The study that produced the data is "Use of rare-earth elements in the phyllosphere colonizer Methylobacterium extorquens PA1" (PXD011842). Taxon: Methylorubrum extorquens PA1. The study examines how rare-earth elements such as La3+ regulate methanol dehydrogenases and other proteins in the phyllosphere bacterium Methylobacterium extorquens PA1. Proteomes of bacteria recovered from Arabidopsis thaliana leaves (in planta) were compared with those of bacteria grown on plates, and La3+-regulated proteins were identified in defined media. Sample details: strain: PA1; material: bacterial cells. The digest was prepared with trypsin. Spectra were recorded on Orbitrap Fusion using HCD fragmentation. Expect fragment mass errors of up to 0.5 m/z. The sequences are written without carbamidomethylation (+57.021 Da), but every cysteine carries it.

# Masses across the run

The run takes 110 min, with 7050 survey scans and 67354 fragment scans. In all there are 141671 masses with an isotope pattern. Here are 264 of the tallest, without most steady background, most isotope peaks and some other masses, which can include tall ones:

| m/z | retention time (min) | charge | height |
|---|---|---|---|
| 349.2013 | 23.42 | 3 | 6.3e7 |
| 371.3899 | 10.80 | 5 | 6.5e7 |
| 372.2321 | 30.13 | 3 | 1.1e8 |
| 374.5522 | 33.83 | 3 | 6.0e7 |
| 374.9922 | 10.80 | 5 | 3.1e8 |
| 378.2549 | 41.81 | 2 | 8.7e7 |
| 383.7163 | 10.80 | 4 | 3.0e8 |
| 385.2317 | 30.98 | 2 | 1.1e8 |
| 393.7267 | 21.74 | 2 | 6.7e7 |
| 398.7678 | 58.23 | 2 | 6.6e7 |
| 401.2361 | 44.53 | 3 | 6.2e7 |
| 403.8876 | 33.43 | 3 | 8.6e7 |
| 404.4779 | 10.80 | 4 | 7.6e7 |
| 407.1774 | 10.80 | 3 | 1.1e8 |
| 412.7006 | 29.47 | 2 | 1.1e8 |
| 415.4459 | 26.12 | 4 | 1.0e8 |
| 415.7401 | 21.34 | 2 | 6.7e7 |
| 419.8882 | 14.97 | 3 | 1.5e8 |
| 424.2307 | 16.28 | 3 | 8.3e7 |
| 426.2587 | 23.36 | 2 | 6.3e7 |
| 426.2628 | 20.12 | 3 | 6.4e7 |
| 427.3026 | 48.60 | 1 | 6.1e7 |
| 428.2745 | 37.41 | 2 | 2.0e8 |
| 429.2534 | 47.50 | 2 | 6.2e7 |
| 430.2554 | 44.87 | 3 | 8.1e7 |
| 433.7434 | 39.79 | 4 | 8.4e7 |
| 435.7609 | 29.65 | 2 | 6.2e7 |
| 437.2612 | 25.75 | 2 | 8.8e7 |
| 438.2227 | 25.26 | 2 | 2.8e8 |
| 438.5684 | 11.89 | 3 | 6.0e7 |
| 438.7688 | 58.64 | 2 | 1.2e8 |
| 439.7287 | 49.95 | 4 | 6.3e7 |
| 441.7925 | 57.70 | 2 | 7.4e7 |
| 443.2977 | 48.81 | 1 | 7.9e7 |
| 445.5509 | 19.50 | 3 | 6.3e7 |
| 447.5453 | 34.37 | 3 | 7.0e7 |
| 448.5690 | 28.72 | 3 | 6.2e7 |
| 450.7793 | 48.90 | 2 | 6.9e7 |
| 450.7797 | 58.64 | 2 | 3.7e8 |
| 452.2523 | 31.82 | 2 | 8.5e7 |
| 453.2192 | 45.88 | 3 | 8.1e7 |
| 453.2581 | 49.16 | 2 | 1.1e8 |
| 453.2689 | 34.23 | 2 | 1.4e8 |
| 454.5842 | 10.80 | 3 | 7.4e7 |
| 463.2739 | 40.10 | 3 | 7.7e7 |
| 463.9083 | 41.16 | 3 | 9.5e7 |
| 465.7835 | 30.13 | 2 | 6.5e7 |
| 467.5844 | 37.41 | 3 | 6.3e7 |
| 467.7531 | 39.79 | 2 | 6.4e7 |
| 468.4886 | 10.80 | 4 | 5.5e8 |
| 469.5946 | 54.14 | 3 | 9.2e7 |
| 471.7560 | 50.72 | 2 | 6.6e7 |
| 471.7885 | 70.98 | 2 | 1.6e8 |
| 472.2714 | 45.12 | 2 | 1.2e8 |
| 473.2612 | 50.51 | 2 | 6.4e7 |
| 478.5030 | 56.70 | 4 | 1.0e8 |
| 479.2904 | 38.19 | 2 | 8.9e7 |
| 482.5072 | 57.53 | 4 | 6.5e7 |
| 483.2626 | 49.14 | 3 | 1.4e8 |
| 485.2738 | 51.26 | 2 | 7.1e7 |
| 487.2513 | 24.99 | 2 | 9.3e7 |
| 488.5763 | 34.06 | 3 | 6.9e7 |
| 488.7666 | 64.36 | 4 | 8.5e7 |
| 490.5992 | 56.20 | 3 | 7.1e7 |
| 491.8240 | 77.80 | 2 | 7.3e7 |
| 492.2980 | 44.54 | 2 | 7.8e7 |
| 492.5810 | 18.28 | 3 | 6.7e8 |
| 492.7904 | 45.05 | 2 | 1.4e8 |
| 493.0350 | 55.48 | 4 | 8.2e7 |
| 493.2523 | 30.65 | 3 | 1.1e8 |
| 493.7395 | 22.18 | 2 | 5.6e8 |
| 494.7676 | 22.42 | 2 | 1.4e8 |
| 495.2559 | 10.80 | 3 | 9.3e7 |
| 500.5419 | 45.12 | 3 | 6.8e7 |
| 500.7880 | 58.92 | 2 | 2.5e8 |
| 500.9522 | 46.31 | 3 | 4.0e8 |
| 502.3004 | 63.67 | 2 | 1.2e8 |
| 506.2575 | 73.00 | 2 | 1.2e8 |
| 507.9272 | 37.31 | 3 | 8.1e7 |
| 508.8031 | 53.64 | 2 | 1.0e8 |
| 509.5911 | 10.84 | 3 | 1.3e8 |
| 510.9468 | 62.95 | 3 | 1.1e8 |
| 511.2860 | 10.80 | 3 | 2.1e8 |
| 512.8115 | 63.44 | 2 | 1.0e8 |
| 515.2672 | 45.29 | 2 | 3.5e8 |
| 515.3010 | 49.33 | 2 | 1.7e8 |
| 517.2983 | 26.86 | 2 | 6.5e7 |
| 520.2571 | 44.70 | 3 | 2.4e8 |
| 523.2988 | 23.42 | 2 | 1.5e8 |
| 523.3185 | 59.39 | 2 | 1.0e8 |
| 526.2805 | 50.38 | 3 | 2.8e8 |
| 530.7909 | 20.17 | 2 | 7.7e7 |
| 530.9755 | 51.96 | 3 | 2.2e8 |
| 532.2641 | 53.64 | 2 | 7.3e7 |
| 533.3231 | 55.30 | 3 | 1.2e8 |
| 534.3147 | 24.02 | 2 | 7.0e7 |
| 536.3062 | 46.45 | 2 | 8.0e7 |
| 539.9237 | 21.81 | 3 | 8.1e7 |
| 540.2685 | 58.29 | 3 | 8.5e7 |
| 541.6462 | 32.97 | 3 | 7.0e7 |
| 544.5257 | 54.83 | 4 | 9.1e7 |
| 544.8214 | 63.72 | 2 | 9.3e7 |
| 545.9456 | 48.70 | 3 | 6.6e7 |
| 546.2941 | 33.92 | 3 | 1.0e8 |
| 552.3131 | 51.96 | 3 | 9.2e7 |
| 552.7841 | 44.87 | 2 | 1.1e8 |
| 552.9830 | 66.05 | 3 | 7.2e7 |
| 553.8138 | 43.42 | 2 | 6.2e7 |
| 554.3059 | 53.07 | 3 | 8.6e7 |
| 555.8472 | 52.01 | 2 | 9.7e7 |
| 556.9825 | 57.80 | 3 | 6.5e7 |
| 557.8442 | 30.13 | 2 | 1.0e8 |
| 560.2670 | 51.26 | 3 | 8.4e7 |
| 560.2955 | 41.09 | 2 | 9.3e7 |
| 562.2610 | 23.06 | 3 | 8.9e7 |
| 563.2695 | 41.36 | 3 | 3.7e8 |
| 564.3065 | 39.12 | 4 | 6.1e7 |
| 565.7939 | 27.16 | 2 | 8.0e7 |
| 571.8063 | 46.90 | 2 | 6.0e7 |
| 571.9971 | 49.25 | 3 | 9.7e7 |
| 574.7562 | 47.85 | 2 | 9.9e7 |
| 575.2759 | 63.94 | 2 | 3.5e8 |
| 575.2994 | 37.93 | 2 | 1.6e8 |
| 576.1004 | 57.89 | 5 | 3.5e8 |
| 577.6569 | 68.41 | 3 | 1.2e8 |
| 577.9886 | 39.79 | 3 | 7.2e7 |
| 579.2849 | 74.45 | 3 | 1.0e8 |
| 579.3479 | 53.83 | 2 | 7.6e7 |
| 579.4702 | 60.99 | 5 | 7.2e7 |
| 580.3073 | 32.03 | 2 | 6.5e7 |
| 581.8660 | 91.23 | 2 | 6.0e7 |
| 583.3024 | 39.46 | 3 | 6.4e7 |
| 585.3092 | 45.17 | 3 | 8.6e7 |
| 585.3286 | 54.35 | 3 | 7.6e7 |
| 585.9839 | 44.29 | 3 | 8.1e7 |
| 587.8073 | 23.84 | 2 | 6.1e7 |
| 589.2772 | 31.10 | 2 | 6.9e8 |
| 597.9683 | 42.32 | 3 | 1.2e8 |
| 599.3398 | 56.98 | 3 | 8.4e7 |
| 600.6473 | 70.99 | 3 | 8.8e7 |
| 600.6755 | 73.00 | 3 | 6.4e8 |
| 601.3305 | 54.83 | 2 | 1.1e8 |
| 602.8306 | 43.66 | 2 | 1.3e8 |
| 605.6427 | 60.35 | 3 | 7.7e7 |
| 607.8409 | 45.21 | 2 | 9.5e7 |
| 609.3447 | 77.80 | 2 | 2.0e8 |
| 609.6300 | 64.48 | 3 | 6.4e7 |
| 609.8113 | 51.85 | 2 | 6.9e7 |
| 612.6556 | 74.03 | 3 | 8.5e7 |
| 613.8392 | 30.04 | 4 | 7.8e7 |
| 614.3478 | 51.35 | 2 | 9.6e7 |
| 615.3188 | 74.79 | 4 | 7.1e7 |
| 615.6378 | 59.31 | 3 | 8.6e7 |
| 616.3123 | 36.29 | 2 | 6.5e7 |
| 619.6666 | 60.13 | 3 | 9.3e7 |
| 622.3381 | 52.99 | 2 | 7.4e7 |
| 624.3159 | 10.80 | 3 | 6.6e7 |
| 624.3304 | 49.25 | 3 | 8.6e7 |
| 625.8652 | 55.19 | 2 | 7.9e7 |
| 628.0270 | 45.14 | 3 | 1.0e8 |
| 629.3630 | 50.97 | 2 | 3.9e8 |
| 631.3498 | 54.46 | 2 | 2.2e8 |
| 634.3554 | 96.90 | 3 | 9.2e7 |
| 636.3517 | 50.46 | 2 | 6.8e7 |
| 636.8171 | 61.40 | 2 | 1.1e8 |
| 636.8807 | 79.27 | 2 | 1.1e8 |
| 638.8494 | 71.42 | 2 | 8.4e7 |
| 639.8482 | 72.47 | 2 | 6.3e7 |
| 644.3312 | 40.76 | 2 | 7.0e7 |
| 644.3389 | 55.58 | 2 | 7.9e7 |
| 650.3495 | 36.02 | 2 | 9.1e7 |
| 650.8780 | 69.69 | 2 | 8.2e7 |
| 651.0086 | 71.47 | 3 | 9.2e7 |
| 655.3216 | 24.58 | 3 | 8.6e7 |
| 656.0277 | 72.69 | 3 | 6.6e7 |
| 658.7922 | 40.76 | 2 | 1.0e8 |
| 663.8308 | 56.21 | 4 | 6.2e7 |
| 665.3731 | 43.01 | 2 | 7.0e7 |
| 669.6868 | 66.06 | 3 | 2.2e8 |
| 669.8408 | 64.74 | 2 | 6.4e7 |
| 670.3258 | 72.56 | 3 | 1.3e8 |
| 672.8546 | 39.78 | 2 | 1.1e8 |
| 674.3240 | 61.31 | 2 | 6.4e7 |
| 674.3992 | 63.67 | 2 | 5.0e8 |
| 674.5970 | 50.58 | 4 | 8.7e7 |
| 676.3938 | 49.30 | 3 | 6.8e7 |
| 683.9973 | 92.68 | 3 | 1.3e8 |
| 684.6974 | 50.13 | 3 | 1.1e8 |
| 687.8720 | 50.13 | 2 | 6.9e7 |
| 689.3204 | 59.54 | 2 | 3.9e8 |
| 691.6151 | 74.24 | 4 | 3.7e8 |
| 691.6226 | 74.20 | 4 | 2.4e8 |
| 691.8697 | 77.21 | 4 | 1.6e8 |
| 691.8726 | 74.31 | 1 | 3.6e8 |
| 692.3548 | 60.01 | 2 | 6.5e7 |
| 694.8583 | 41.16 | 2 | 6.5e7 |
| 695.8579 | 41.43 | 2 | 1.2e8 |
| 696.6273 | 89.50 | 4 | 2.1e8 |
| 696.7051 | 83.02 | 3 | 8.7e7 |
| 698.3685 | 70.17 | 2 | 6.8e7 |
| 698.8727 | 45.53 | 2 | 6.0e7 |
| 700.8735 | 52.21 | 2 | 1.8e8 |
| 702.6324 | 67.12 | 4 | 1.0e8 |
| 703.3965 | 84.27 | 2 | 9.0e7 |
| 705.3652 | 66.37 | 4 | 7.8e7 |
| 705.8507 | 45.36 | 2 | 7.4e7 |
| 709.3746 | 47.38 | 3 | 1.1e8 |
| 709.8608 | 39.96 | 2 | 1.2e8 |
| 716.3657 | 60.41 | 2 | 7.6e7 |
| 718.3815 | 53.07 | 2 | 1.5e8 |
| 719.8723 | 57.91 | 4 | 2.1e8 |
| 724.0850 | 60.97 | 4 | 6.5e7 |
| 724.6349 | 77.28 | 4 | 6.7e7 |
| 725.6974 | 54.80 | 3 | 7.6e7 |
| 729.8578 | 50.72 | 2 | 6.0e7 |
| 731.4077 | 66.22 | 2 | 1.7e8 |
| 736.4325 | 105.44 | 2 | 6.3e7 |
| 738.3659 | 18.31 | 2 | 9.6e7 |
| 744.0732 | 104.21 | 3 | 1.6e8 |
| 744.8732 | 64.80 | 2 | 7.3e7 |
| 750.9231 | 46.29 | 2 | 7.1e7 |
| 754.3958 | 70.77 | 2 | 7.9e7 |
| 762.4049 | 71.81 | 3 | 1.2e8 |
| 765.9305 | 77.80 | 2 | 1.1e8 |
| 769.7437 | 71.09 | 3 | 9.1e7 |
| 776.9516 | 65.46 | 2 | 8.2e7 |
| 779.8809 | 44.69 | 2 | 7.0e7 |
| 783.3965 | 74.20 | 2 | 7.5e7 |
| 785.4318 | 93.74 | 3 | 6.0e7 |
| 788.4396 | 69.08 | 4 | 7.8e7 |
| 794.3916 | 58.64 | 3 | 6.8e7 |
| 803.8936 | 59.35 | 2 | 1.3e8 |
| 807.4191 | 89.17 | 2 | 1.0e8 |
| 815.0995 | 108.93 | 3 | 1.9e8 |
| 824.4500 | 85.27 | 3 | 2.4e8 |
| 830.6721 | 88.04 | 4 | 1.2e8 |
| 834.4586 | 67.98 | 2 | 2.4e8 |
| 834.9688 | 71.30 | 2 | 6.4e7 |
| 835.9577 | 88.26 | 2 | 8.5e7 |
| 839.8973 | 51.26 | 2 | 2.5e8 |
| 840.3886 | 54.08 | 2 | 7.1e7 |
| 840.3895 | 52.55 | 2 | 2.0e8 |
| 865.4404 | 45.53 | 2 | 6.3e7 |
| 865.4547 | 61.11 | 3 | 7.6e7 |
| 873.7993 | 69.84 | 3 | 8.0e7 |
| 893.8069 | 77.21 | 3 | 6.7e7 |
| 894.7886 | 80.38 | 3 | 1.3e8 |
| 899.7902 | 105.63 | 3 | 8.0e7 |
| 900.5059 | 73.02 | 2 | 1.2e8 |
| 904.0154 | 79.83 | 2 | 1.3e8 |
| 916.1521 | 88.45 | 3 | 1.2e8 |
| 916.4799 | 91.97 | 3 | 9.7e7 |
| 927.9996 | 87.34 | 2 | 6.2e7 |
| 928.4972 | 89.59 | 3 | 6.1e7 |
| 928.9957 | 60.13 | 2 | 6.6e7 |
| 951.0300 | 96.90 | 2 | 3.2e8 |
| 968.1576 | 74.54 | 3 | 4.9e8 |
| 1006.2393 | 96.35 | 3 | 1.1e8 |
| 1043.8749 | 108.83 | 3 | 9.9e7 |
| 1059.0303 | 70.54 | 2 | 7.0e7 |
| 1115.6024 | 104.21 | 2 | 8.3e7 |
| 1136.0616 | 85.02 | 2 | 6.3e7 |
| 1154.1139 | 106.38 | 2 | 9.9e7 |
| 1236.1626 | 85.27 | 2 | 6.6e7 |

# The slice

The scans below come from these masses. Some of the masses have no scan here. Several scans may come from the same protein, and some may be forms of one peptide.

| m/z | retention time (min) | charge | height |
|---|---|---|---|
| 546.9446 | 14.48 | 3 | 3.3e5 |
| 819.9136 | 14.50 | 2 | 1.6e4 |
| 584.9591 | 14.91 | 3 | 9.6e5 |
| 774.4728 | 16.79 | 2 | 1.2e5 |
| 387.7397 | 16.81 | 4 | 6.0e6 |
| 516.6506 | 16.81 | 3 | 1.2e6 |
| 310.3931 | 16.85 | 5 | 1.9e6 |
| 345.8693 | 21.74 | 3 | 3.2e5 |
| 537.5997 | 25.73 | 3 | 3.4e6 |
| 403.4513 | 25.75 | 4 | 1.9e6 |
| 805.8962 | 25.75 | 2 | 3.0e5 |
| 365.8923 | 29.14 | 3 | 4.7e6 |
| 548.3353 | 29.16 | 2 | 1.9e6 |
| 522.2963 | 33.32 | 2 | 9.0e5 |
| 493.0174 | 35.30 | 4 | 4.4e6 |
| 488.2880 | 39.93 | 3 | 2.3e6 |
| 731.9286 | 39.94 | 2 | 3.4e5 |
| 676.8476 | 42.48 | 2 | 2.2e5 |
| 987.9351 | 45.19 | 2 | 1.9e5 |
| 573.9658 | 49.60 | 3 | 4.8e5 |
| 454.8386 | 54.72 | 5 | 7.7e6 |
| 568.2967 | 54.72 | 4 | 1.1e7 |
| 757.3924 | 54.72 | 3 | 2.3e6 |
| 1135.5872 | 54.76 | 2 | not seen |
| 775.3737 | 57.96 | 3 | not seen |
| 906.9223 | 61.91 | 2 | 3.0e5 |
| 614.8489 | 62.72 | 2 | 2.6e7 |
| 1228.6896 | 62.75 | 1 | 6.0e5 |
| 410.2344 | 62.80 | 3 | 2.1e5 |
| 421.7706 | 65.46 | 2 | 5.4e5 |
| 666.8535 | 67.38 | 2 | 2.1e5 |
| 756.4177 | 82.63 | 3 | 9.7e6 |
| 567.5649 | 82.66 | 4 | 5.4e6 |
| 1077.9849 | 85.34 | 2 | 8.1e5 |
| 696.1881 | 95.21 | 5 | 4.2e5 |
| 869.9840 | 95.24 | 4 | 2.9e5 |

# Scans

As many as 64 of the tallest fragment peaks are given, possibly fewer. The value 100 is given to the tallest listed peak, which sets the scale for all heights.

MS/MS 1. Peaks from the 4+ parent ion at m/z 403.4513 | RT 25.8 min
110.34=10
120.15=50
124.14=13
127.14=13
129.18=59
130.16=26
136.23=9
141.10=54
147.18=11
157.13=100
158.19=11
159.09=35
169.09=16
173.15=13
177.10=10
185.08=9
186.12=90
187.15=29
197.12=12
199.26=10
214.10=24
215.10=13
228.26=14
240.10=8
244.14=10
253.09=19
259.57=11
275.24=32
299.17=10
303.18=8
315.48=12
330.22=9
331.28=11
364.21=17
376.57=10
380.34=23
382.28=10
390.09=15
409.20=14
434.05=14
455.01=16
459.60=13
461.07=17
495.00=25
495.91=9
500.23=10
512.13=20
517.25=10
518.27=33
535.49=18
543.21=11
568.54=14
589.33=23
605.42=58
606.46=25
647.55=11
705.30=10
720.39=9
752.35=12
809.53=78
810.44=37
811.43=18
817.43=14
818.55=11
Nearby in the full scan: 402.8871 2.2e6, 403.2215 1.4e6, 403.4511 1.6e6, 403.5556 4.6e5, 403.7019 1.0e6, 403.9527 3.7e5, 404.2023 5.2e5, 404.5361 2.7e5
Best candidate: GEILEHDPMAQDKK (very strong)
Peak labels: 147.18 [y1 +K], 275.24 [y2 +K], 390.09 [y3 +D], 518.27 [y4 +Q], 589.33 [y5 +A], 720.39 [y6 +M], 817.43 [y7 +P], 409.20 [y7++], 535.49 [y9++ +HD], 129.18 [y1-H2O], 169.09 [b2-H2O], 159.09 [a2]

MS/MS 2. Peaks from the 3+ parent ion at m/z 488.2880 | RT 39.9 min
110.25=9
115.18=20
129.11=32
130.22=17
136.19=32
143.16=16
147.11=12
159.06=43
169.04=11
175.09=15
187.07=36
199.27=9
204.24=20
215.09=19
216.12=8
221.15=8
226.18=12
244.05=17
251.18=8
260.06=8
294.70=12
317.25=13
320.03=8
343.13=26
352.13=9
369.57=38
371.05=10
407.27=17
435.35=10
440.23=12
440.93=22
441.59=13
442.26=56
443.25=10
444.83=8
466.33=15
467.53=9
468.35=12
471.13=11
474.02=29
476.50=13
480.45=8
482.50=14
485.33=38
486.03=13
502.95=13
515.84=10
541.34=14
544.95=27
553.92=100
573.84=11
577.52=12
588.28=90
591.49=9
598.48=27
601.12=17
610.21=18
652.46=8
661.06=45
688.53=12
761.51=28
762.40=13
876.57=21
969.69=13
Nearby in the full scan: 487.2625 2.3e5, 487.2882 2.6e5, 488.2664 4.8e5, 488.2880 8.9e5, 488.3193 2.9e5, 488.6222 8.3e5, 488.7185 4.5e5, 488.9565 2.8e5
Best candidate: [Carbamyl]-VTIHSGRPGVVIGK (strong)
Peak labels: 147.11 [y1 +K], 204.24 [y2 +G], 317.25 [y3 +I], 159.06 [y3++], 442.26 [y9++], 969.69 [y10 +S], 485.33 [y10++], 553.92 [y11++ +H], 369.57 [y11+++], 661.06 [y13++ +TI], 143.16 [b1 +[Carbamyl]-V], 244.05 [b2 +T], 573.84 [b11++], 129.11 [y1-H2O], 187.07 [y2-NH3], 226.18 [b2-H2O], 115.18 [a1], 482.50 [precursor-H2O+++], 110.25 [immonium H]

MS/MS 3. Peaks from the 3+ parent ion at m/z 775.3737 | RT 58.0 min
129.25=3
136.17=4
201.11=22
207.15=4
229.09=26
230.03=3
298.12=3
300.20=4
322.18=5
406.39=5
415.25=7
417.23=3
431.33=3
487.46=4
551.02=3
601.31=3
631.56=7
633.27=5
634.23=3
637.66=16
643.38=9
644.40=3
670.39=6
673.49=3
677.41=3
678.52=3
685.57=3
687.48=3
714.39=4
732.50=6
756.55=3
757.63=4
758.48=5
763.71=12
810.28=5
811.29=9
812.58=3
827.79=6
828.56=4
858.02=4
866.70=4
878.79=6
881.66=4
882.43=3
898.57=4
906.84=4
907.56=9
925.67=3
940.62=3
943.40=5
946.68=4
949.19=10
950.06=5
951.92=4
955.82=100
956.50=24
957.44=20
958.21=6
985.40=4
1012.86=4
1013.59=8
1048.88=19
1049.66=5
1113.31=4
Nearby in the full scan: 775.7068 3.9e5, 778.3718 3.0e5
Best candidate: VEADPGTEWRPFGAPAPEGQGR (very strong)
Peak labels: 417.23 [y4], 643.38 [y6 +PE], 322.18 [y6++], 714.39 [y7 +A], 811.29 [y8 +P], 763.71 [y14++], 955.82 [y18++], 637.66 [y18+++], 1048.88 [y20++ +AD], 1113.31 [y21++ +E], 229.09 [b2 +VE], 300.20 [b3 +A], 415.25 [b4 +D], 985.40 [b9], 201.11 [a2], 644.40 [y6 13C]

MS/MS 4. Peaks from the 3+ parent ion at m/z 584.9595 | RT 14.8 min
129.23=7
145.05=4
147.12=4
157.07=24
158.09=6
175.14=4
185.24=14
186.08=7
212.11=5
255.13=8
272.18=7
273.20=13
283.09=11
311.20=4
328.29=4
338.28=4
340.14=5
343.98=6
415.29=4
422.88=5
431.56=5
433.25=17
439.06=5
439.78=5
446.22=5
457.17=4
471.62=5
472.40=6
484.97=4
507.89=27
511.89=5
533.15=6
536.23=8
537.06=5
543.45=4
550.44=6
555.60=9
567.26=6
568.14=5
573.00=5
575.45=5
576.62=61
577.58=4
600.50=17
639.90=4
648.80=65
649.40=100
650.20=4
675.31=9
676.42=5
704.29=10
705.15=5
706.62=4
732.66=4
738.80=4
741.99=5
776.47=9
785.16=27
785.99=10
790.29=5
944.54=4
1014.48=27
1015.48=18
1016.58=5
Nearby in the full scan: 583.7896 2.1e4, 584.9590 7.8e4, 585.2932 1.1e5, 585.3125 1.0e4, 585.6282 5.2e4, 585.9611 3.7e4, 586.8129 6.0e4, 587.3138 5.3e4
Best candidate: ALSGQPGGAPGGKGEAERGG (strong)
Peak labels: 675.31 [y7], 1014.48 [y11], 507.89 [y11++], 543.45 [y12++ +A], 600.50 [y14++ +GG], 648.80 [y15++ +P], 433.25 [y15+++], 785.16 [y18++ +SGQ], 185.24 [b2 +AL], 457.17 [b5 +SGQ], 311.20 [b4-H2O], 157.07 [a2], 704.29 [y16-H2O++ or y16-NH3++], 676.42 [y7 13C], 1015.48 [y11 13C]

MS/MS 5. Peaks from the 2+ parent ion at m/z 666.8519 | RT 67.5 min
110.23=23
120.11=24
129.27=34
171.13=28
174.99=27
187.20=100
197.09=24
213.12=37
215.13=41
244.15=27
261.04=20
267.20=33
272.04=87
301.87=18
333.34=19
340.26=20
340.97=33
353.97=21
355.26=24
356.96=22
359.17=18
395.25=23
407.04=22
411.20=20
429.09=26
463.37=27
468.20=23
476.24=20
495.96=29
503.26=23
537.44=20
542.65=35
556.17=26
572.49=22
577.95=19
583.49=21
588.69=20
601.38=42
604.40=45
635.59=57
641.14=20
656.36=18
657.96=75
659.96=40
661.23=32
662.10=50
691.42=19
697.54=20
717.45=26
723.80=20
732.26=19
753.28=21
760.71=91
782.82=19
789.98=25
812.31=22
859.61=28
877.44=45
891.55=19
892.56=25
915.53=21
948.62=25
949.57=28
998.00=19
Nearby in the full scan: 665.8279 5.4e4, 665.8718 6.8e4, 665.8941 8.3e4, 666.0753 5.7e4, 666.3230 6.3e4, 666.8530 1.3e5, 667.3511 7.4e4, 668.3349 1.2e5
Best candidate: TLGLAWSGAMTPK (strong)
Peak labels: 476.24 [y4], 604.40 [y6 +GA], 691.42 [y7 +S], 877.44 [y8 +W], 215.13 [b2 +TL], 272.04 [b3 +G], 197.09 [b2-H2O], 187.20 [a2], 244.15 [y2 or a3], 657.96 [precursor-H2O++]

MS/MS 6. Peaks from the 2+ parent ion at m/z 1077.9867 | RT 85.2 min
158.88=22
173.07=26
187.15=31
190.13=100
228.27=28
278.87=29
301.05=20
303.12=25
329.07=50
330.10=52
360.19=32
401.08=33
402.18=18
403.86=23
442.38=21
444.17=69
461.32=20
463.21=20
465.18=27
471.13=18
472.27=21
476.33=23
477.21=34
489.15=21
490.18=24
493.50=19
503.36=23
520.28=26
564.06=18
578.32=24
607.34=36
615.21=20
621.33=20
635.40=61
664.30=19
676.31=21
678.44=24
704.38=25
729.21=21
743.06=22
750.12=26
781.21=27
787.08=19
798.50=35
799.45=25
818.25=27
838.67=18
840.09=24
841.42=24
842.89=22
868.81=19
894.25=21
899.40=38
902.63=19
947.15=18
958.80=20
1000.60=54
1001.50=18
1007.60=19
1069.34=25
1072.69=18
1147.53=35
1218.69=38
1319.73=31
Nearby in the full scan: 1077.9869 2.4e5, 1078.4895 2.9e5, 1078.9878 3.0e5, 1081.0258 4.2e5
Best candidate: [Carbamyl]-ADVDYGTATAFTTYGTCGIK (strong)
Peak labels: 477.21 [y4], 578.32 [y5 +T], 635.40 [y6 +G], 798.50 [y7 +Y], 899.40 [y8 +T], 1000.60 [y9 +T], 1147.53 [y10 +F], 1218.69 [y11 +A], 1319.73 [y12 +T], 329.07 [b3 +[Carbamyl]-ADV], 444.17 [b4 +D], 607.34 [b5 +Y], 664.30 [b6 +G], 301.05 [a3], 1069.34 [precursor-H2O++], 1001.50 [y9 13C]

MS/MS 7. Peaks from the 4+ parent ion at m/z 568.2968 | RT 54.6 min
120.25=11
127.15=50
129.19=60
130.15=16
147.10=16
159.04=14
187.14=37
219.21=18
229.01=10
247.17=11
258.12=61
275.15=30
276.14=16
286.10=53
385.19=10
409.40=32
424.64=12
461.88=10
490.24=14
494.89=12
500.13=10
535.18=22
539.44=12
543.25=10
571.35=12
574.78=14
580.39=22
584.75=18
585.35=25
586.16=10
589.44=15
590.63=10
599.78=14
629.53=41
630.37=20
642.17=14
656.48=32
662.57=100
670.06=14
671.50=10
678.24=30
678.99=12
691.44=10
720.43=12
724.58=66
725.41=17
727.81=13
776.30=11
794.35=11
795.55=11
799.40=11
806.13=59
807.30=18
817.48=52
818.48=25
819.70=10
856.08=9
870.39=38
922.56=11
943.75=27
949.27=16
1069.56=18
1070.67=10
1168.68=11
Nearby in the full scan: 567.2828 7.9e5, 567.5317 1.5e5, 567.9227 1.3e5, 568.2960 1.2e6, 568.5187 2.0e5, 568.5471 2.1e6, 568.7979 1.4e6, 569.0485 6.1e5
Compared with scan 1, this peptide measures about 659.38 Da heavier. Shared peaks include scan 1's y1, y2, y5, y6, y7, y7++ and y9++.
Best candidate: VWVFKGEILEHDPMAQDKK (very strong)
Peak labels: 147.10 [y1 +K], 275.15 [y2 +K], 589.44 [y5 +AQD], 720.43 [y6 +M], 817.48 [y7 +P], 409.40 [y7++], 1069.56 [y9 +HD], 535.18 [y9++], 599.78 [y10++ +E], 656.48 [y11++ +L], 806.13 [y14++ +GEI], 870.39 [y15++ +K], 580.39 [y15+++], 943.75 [y16++ +F], 629.53 [y16+++], 662.57 [y17+++ +V], 724.58 [y18+++ +W], 286.10 [b2 +VW], 385.19 [b3 +V], 670.06 [b11++], 727.81 [b12++ +D], 776.30 [b13++ +P], 129.19 [y1-H2O], 571.35 [y5-H2O], 799.40 [y7-H2O], 258.12 [a2], 120.25 [immonium F], 159.04 [immonium W], 818.48 [y7 13C], 1070.67 [y9 13C]

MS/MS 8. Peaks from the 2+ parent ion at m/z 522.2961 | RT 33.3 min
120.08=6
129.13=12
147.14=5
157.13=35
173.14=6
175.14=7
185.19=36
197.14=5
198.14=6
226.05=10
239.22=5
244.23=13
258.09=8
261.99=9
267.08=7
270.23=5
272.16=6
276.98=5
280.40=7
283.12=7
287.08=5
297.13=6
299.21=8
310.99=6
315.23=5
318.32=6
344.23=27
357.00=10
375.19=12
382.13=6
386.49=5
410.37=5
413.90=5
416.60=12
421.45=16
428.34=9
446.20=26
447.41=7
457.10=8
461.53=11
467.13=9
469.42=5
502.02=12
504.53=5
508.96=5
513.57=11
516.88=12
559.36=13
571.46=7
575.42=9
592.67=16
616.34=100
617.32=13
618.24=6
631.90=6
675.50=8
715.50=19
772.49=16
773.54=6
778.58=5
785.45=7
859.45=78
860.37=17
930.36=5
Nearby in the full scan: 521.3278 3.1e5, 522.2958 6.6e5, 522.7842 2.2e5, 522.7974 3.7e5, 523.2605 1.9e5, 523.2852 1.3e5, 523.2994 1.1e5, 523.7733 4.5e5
Best candidate: LASGVGIAAER (very strong)
Peak labels: 175.14 [y1 +R], 375.19 [y3 +AE], 446.20 [y4 +A], 559.36 [y5 +I], 616.34 [y6 +G], 715.50 [y7 +V], 772.49 [y8 +G], 859.45 [y9 +S], 185.19 [b2 +LA], 272.16 [b3 +S], 428.34 [b5 +GV], 287.08 [y2-NH3], 421.45 [y9-H2O++], 410.37 [b5-H2O], 157.13 [a2], 244.23 [a3], 513.57 [precursor-H2O++], 617.32 [y6 13C], 773.54 [y8 13C], 860.37 [y9 13C]

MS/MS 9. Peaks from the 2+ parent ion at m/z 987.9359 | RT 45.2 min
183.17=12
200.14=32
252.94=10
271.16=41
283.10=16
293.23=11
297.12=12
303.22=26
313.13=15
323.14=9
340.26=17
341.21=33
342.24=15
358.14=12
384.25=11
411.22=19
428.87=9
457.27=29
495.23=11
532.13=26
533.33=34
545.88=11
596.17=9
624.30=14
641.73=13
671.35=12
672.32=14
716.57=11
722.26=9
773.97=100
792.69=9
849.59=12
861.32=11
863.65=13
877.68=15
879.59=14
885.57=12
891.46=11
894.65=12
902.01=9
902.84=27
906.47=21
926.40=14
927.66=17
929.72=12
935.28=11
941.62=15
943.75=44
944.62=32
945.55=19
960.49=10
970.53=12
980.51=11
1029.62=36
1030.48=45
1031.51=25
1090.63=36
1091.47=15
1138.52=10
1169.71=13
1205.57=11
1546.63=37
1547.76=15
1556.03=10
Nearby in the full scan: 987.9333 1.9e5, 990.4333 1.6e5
Best candidate: AQASAPEDDPSGNAMMVAGR (very strong)
Peak labels: 303.22 [y3 +AGR], 533.33 [y5 +MV], 849.59 [y8 +NAM], 906.47 [y9 +G], 1090.63 [y11 +PS], 545.88 [y11++], 1205.57 [y12 +D], 1546.63 [y15 +PED], 773.97 [y15++], 200.14 [b2 +AQ], 271.16 [b3 +A], 358.14 [b4 +S], 384.25 [y4-H2O], 879.59 [y18-H2O++], 183.17 [b2-NH3], 340.26 [b4-H2O], 341.21 [b4-NH3], 411.22 [b5-H2O], 1091.47 [y11 13C], 1547.76 [y15 13C]

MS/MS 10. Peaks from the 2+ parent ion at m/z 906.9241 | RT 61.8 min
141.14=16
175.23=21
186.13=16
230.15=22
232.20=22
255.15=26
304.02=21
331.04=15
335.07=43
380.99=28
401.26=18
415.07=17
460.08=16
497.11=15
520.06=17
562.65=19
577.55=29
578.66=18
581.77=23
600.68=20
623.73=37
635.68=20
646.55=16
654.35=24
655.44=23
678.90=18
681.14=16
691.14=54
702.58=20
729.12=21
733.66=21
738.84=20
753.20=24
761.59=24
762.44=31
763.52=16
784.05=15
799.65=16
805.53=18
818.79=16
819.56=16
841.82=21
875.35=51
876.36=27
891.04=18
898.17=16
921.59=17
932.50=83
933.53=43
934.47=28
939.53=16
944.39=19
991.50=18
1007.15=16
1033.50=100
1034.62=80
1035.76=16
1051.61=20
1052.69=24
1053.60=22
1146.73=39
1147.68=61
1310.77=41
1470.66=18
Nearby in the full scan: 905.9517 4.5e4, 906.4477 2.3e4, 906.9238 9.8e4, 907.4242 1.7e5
Best candidate: GGASACYLTGGGALEICR (very strong)
Peak labels: 175.23 [y1 +R], 335.07 [y2 +C], 577.55 [y4 +EI], 761.59 [y6 +AL], 875.35 [y8 +GG], 932.50 [y9 +G], 1033.50 [y10 +T], 1146.73 [y11 +L], 186.13 [b3 +GGA], 1052.69 [b12], 255.15 [b4-H2O], 762.44 [b8-H2O], 898.17 [precursor-H2O++], 763.52 [b8-H2O 13C], 876.36 [y8 13C], 933.53 [y9 13C], 1034.62 [y10 13C]

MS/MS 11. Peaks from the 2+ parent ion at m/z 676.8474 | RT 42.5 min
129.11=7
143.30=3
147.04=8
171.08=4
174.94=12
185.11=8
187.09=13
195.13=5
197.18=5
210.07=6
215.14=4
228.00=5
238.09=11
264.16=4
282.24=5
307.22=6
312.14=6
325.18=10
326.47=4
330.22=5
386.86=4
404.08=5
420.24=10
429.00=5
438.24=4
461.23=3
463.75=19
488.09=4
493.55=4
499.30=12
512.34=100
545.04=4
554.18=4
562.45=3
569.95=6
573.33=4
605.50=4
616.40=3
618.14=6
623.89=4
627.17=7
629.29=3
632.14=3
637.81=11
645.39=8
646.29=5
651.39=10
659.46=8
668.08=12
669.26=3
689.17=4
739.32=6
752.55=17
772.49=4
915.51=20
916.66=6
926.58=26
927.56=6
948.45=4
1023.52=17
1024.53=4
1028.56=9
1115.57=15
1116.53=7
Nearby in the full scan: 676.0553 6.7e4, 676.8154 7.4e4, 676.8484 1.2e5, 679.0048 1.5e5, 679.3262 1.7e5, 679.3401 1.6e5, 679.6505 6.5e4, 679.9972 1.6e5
Best candidate: LTDPPGLCPGPTK (very strong)
Peak labels: 147.04 [y1 +K], 499.30 [y5], 659.46 [y6 +C], 772.49 [y7 +L], 386.86 [y7++], 926.58 [y9 +PG], 463.75 [y9++], 1023.52 [y10 +P], 512.34 [y10++], 569.95 [y11++ +D], 215.14 [b2 +LT], 330.22 [b3 +D], 129.11 [y1-H2O], 197.18 [b2-H2O], 312.14 [b3-H2O], 187.09 [a2], 668.08 [precursor-H2O++], 927.56 [y9 13C], 1024.53 [y10 13C]

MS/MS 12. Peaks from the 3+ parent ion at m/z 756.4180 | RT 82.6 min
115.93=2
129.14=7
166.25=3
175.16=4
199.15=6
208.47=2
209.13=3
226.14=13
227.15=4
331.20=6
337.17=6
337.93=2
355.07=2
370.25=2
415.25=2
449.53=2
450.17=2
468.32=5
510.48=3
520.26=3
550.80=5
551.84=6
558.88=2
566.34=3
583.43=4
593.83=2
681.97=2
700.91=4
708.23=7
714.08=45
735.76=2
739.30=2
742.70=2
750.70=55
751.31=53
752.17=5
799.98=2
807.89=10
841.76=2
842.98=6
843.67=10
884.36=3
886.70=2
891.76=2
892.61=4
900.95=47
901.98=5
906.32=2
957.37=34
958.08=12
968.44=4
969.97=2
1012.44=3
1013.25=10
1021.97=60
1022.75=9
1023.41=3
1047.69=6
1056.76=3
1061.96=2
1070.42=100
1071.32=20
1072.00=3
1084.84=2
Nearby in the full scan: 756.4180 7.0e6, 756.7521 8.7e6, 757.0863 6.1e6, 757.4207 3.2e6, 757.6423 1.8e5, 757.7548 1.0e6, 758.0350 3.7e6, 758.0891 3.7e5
Best candidate: KPEIDATLVAESIAQQLERR (very strong)
Peak labels: 175.16 [y1 +R], 331.20 [y2 +R], 166.25 [y2++], 415.25 [y6++], 550.80 [y9++ +SIA], 807.89 [y14++], 842.98 [y15++ +A], 900.95 [y16++ +D], 957.37 [y17++ +I], 1021.97 [y18++ +E], 1070.42 [y19++ +P], 714.08 [y19+++], 226.14 [b2 +KP], 468.32 [b4 +EI], 583.43 [b5 +D], 209.13 [b2-NH3], 337.17 [b3-H2O], 566.34 [b5-NH3], 750.70 [precursor-H2O+++]

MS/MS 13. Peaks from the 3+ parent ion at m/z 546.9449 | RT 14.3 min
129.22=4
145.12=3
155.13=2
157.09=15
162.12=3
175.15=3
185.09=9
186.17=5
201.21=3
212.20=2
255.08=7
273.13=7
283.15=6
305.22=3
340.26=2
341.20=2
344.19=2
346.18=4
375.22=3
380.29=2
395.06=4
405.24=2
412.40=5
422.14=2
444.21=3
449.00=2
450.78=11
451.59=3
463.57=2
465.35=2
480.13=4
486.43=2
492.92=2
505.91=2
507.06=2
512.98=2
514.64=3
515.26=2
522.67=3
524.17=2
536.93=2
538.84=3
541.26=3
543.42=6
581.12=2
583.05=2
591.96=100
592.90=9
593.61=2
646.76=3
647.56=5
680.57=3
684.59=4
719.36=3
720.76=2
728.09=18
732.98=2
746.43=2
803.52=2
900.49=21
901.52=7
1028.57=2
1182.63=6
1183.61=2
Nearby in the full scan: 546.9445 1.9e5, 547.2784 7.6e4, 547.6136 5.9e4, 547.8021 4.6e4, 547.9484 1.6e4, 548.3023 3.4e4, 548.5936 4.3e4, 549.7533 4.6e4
Relative to scan 4, this peptide measures about 114.04 Da lighter. Recurring here: that scan's b2. Moved by the same mass, divided by the ion's charge: scan 4's y11 to 900.49 (y9 here), y11++ to 450.78 (y9++ here), y15++ to 591.96 (y13++ here), y18++ to 728.09 (y16++ here).
Best candidate: ALSGQPGGAPGGKGEAER (very strong)
Peak labels: 175.15 [y1 +R], 375.22 [y3 +AE], 746.43 [y7], 803.52 [y8 +G], 900.49 [y9 +P], 450.78 [y9++], 1028.57 [y11 +GA], 1182.63 [y13 +PG], 591.96 [y13++], 684.59 [y15++ +GQ], 728.09 [y16++ +S], 185.09 [b2 +AL], 732.98 [b17++], 157.09 [a2 or y1-H2O], 901.52 [y9 13C], 1183.61 [y13 13C]

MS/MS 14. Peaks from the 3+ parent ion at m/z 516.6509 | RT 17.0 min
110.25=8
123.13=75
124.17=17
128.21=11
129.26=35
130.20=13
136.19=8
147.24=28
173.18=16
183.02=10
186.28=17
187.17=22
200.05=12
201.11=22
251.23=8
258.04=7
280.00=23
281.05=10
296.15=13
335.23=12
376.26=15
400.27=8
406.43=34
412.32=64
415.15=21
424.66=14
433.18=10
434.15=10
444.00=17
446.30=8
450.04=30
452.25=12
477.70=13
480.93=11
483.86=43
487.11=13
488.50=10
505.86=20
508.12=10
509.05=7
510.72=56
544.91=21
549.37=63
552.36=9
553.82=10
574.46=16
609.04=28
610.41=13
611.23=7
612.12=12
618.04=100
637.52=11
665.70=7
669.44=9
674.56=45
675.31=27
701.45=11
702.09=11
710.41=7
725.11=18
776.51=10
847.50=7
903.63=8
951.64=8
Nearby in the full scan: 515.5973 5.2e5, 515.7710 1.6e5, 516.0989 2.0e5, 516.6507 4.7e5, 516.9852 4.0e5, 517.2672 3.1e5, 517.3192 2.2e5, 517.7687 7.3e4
Best candidate: VTIHSGRPGVVIGKK (very strong)
Peak labels: 147.24 [y1 +K], 505.86 [y10++], 549.37 [y11++ +S], 618.04 [y12++ +H], 412.32 [y12+++], 674.56 [y13++ +I], 725.11 [y14++ +T], 483.86 [y14+++], 201.11 [b2 +VT], 376.26 [b7++], 251.23 [b7+++], 424.66 [b8++ +P], 552.36 [b11++ +GVV], 406.43 [b12+++ +I], 637.52 [b13++ +G], 701.45 [b14++ +K], 258.04 [y2-NH3], 665.70 [y13-H2O++], 183.02 [b2-H2O], 296.15 [b3-H2O], 433.18 [b4-H2O], 173.18 [a2], 477.70 [y9++ or y14-H2O+++], 609.04 [b12++ or y12-H2O++], 510.72 [precursor-H2O+++], 110.25 [immonium H]

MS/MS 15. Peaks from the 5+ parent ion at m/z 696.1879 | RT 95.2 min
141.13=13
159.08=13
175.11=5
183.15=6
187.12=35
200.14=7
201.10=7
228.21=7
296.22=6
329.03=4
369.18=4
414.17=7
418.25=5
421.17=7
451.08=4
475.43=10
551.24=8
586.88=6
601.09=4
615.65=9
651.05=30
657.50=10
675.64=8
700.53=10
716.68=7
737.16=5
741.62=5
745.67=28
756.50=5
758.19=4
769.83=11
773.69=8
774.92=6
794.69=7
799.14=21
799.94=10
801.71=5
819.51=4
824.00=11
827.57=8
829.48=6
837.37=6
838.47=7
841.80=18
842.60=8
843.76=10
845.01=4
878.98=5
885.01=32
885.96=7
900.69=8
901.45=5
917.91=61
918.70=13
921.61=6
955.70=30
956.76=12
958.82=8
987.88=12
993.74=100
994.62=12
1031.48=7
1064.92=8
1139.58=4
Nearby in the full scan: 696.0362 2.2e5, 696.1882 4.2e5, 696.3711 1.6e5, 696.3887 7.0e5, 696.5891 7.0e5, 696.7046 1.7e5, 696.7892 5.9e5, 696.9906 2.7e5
Best candidate: ADVTINIVEVRKPEIDATLVAESIAQQLERR (very strong)
Peak labels: 175.11 [y1 +R], 829.48 [y6], 615.65 [y10++], 651.05 [y11++ +A], 700.53 [y12++ +V], 841.80 [y22+++], 917.91 [y24+++ +VE], 1064.92 [y28+++], 187.12 [b2 +AD], 369.18 [b4-H2O], 159.08 [a2], 900.69 [y16++ or y7], 955.70 [b9 or y25+++]

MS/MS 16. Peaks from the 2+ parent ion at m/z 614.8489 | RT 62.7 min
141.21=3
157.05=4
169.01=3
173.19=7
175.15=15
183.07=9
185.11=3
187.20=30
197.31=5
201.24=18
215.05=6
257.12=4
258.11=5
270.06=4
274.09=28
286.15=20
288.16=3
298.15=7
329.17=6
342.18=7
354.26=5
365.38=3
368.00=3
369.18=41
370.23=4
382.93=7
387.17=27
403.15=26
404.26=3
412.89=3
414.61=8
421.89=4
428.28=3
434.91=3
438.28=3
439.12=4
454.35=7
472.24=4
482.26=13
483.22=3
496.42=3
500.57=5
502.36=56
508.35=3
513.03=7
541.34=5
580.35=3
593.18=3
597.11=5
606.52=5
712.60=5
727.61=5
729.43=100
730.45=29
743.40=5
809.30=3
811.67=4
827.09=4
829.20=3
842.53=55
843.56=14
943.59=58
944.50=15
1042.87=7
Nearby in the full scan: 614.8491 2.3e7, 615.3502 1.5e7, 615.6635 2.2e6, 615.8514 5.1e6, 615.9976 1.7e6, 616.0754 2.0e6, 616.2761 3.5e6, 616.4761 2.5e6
Best candidate: ADVTINIVEVR (very strong)
Peak labels: 175.15 [y1 +R], 274.09 [y2 +V], 403.15 [y3 +E], 502.36 [y4 +V], 729.43 [y6 +NI], 365.38 [y6++], 842.53 [y7 +I], 421.89 [y7++], 943.59 [y8 +T], 187.20 [b2 +AD], 286.15 [b3 +V], 387.17 [b4 +T], 157.05 [y1-H2O], 257.12 [y2-NH3], 169.01 [b2-H2O], 369.18 [b4-H2O], 482.26 [b5-H2O], 258.11 [a3], 404.26 [y3 13C], 483.22 [b5-H2O 13C], 730.45 [y6 13C], 843.56 [y7 13C], 944.50 [y8 13C]

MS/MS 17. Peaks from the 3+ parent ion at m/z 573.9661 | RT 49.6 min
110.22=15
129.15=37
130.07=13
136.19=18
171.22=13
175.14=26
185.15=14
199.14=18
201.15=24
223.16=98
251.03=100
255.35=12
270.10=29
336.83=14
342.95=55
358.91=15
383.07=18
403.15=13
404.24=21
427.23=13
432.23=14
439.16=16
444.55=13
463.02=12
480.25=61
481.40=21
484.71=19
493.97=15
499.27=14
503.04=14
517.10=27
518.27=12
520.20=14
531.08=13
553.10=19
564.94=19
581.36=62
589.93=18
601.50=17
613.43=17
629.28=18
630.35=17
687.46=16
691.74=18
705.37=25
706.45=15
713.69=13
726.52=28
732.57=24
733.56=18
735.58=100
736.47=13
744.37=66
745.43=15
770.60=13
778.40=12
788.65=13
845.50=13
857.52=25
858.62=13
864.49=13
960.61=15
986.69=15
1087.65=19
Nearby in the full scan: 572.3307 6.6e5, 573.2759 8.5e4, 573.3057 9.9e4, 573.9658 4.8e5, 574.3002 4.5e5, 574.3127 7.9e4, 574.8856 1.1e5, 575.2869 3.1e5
Best candidate: HLPDGLTELYTHPAR (very strong)
Peak labels: 175.14 [y1 +R], 480.25 [y4 +HPA], 581.36 [y5 +T], 744.37 [y6 +Y], 857.52 [y7 +L], 493.97 [y8++ +E], 1087.65 [y9 +T], 629.28 [y11++ +GL], 735.58 [y13++ +PD], 251.03 [b2 +HL], 520.20 [b5 +PDG], 432.23 [b8++ +LTE], 358.91 [b7-H2O++], 223.16 [a2], 136.19 [immonium Y], 481.40 [y4 13C], 745.43 [y6 13C], 858.62 [y7 13C]

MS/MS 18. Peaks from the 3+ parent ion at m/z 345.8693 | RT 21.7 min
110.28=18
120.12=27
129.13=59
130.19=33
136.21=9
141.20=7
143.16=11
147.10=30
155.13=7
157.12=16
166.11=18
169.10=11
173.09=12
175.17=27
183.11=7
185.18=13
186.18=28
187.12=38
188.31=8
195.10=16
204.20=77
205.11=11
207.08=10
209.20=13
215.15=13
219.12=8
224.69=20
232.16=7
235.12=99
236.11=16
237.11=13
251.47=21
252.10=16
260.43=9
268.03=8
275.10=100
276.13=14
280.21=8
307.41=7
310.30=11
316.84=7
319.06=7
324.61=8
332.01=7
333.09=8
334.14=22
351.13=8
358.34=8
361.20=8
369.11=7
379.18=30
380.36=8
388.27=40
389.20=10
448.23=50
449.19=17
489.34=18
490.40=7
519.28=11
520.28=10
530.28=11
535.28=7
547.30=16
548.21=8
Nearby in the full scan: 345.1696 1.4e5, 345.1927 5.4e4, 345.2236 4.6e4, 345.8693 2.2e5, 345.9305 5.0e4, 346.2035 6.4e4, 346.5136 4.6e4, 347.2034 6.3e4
Best candidate: PHVNVTIAGK (very strong)
Peak labels: 147.10 [y1 +K], 204.20 [y2 +G], 275.10 [y3 +A], 388.27 [y4 +I], 489.34 [y5 +T], 235.12 [b2 +PH], 334.14 [b3 +V], 448.23 [b4 +N], 224.69 [b4++], 547.30 [b5 +V], 324.61 [b6++ +T], 129.13 [y1-H2O], 187.12 [y2-NH3], 207.08 [a2], 389.20 [y4 13C], 449.19 [b4 13C], 490.40 [y5 13C], 548.21 [b5 13C]

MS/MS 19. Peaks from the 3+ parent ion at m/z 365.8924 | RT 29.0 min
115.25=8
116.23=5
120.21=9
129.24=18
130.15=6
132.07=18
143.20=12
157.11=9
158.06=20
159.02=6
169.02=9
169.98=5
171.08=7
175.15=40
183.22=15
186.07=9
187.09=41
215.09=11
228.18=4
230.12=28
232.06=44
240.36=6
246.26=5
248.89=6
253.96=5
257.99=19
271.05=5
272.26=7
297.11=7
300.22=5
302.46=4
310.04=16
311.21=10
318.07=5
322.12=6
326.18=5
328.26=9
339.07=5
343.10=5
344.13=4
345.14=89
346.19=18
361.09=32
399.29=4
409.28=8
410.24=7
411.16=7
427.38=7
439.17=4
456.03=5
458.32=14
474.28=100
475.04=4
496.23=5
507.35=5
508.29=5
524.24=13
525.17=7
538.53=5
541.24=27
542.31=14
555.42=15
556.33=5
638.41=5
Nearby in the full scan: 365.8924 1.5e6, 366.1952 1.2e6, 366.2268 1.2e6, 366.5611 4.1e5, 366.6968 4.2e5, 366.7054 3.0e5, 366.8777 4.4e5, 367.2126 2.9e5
Best candidate: GQKINPIGLR (very strong)
Peak labels: 175.15 [y1 +R], 345.14 [y3 +GL], 458.32 [y4 +I], 555.42 [y5 +P], 186.07 [b2 +GQ], 427.38 [b4 +KI], 541.24 [b5 +N], 638.41 [b6 +P], 157.11 [y1-H2O], 169.02 [b2-NH3], 297.11 [b3-NH3], 409.28 [b4-H2O], 524.24 [b5-NH3], 158.06 [a2 or y1-NH3], 556.33 [y5 13C]

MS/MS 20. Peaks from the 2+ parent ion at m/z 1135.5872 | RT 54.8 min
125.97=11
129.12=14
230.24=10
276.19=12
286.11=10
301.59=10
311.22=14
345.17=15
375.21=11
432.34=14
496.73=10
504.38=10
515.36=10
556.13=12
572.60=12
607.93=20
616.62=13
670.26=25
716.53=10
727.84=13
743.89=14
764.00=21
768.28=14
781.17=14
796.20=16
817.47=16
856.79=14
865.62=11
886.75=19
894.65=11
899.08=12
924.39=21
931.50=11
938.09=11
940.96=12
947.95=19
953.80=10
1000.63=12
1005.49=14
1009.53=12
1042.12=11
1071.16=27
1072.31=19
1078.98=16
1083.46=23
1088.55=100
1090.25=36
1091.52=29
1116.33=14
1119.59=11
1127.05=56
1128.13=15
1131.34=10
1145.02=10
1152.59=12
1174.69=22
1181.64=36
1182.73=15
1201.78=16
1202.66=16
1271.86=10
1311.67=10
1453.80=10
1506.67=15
Best candidate: VWVFKGEILEHDPMAQDKK (strong)
Peak labels: 817.47 [y7], 1311.67 [y11], 286.11 [b2 +VW], 1201.78 [b10], 1453.80 [b12 +HD], 129.12 [y1-H2O], 1181.64 [y10-NH3], 504.38 [a4], 931.50 [a8], 1127.05 [precursor-H2O++], 1182.73 [y10-NH3 13C]

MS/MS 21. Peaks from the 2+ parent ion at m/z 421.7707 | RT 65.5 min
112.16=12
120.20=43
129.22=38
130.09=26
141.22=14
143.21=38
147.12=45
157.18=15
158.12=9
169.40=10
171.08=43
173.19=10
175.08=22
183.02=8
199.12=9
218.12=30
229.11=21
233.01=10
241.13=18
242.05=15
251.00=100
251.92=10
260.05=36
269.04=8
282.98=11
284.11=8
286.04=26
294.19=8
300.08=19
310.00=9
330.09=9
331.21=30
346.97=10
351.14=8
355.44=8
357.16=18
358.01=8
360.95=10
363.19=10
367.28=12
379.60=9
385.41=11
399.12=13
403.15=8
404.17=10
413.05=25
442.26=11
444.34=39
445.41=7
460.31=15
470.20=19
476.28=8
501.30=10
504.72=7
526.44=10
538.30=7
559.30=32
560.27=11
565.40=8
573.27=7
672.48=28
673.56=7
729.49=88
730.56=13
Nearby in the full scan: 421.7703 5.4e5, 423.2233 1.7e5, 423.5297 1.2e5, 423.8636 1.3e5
Best candidate: LGLDLALK (very strong)
Peak labels: 147.12 [y1 +K], 260.05 [y2 +L], 331.21 [y3 +A], 444.34 [y4 +L], 559.30 [y5 +D], 672.48 [y6 +L], 729.49 [y7 +G], 171.08 [b2 +LG], 399.12 [b4 +LD], 565.40 [b6-H2O], 143.21 [a2], 413.05 [precursor-H2O++], 445.41 [y4 13C], 560.27 [y5 13C], 673.56 [y6 13C], 730.56 [y7 13C]

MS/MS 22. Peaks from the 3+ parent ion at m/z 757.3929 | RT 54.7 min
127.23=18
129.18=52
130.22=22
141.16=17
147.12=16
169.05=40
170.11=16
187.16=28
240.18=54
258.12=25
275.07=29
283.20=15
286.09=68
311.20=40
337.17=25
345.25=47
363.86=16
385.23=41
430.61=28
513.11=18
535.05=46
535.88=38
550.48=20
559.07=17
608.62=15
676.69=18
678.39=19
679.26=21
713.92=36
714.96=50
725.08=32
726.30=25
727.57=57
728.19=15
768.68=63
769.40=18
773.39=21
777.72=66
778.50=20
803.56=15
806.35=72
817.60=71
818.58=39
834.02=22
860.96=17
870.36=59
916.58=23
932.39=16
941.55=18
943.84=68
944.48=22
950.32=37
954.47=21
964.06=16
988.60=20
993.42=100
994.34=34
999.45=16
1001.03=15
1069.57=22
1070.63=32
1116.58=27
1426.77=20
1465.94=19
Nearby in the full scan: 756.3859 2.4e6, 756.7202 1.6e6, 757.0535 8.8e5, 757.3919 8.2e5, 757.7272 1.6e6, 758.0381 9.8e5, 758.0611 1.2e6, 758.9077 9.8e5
Same neutral mass as scan 7, in a different charge state and at about the same time. The peaks in common include that scan's y1, y2, y7, y9, y9++, y14++, y15++ and y16++.
Best candidate: VWVFKGEILEHDPMAQDKK (very strong)
Peak labels: 147.12 [y1 +K], 275.07 [y2 +K], 817.60 [y7], 932.39 [y8 +D], 1069.57 [y9 +H], 535.05 [y9++], 777.72 [y13++], 806.35 [y14++ +G], 870.36 [y15++ +K], 943.84 [y16++ +F], 993.42 [y17++ +V], 286.09 [b2 +VW], 385.23 [b3 +V], 727.57 [b12++], 860.96 [y15-H2O++], 258.12 [a2 or y2-NH3], 818.58 [y7 13C]

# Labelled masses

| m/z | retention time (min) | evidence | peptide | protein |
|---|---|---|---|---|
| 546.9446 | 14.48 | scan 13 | ALSGQPGGAPGGKGEAER | Cell division protein ZapA (A0A1P8QUE3) |
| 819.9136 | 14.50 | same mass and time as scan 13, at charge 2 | ALSGQPGGAPGGKGEAER | Cell division protein ZapA (A0A1P8QUE3) |
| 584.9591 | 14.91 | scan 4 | ALSGQPGGAPGGKGEAERGG | Cell division protein ZapA (A0A1P8QUE3) |
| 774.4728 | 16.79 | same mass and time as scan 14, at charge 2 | VTIHSGRPGVVIGKK | rpsC |
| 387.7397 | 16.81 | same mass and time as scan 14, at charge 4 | VTIHSGRPGVVIGKK | rpsC |
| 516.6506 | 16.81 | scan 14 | VTIHSGRPGVVIGKK | rpsC |
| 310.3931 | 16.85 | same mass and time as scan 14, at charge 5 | VTIHSGRPGVVIGKK | rpsC |
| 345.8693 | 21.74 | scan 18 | PHVNVTIAGK | Cell division protein ZapA (A0A1P8QUE3) |
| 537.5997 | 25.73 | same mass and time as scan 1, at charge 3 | GEILEHDPMAQDKK | rpsC |
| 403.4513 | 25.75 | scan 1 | GEILEHDPMAQDKK | rpsC |
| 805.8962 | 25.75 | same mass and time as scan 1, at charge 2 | GEILEHDPMAQDKK | rpsC |
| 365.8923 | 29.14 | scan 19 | GQKINPIGLR | rpsC |
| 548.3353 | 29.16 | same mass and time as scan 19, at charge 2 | GQKINPIGLR | rpsC |
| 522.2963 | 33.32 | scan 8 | LASGVGIAAER | Cell division protein ZapA (A0A1P8QUE3) |
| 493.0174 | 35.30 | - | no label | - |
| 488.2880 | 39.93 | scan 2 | [Carbamyl]-VTIHSGRPGVVIGK | rpsC |
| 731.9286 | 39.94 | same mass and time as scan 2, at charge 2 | [Carbamyl]-VTIHSGRPGVVIGK | rpsC |
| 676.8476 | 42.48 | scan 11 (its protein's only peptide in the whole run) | LTDPPGLCPGPTK | NAD(P)/FAD-dependent oxidoreductase (A0AAX3WFI6) (rests on one peptide) |
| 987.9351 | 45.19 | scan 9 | AQASAPEDDPSGNAMMVAGR | Uncharacterized protein (A0A2N9ARG0) |
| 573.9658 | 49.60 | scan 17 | HLPDGLTELYTHPAR | hpnK |
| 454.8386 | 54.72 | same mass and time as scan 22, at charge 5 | VWVFKGEILEHDPMAQDKK | rpsC |
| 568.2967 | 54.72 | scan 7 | VWVFKGEILEHDPMAQDKK | rpsC |
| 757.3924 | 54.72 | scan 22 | VWVFKGEILEHDPMAQDKK | rpsC |
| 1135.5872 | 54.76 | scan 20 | VWVFKGEILEHDPMAQDKK | rpsC |
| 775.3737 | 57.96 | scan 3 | VEADPGTEWRPFGAPAPEGQGR | a variant or close relative of Uncharacterized protein (A0A2N9ARG0) |
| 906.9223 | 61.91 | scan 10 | GGASACYLTGGGALEICR | Uncharacterized protein (A0A2N9ARG0) |
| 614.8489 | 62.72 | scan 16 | ADVTINIVEVR | rpsC |
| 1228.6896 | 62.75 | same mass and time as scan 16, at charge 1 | ADVTINIVEVR | rpsC |
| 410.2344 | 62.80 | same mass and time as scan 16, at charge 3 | ADVTINIVEVR | rpsC |
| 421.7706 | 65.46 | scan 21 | LGLDLALK | hpnK |
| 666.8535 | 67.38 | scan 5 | TLGLAWSGAMTPK | a variant or close relative of hpnK |
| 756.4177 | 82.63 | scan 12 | KPEIDATLVAESIAQQLERR | rpsC |
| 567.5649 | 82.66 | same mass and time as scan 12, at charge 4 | KPEIDATLVAESIAQQLERR | rpsC |
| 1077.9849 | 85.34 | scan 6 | [Carbamyl]-ADVDYGTATAFTTYGTCGIK | rpsC |
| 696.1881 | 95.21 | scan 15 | ADVTINIVEVRKPEIDATLVAESIAQQLERR | rpsC |
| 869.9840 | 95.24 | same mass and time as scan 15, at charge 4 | ADVTINIVEVRKPEIDATLVAESIAQQLERR | rpsC |

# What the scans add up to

- Scans 1, 2, 6, 7, 12, 14, 15, 16, 19, 20 and 22: 9 peptides of Small ribosomal subunit protein uS3 (rpsC, A0A1S1P4Z3, Methylorubrum extorquens). These scans cover residues 2-11, 66-80, 97-127 and 180-218 of its 248 residues.
- Scans 3, 9 and 10: 3 peptides of Uncharacterized protein (TK0001_3365, A0A2N9ARG0, Methylorubrum extorquens) or of its close relatives.
- Scans 4, 8, 13 and 18: 4 peptides of Cell division protein ZapA (KEC54_13280, A0A1P8QUE3, Methylorubrum extorquens). These scans cover residues 2-11, 87-97 and 104-123 of its 123 residues.
- Scans 5, 17 and 21: 3 peptides of Hopanoid biosynthesis-associated protein HpnK (hpnK, A0AAX3WB32, Methylorubrum extorquens) or of its close relatives.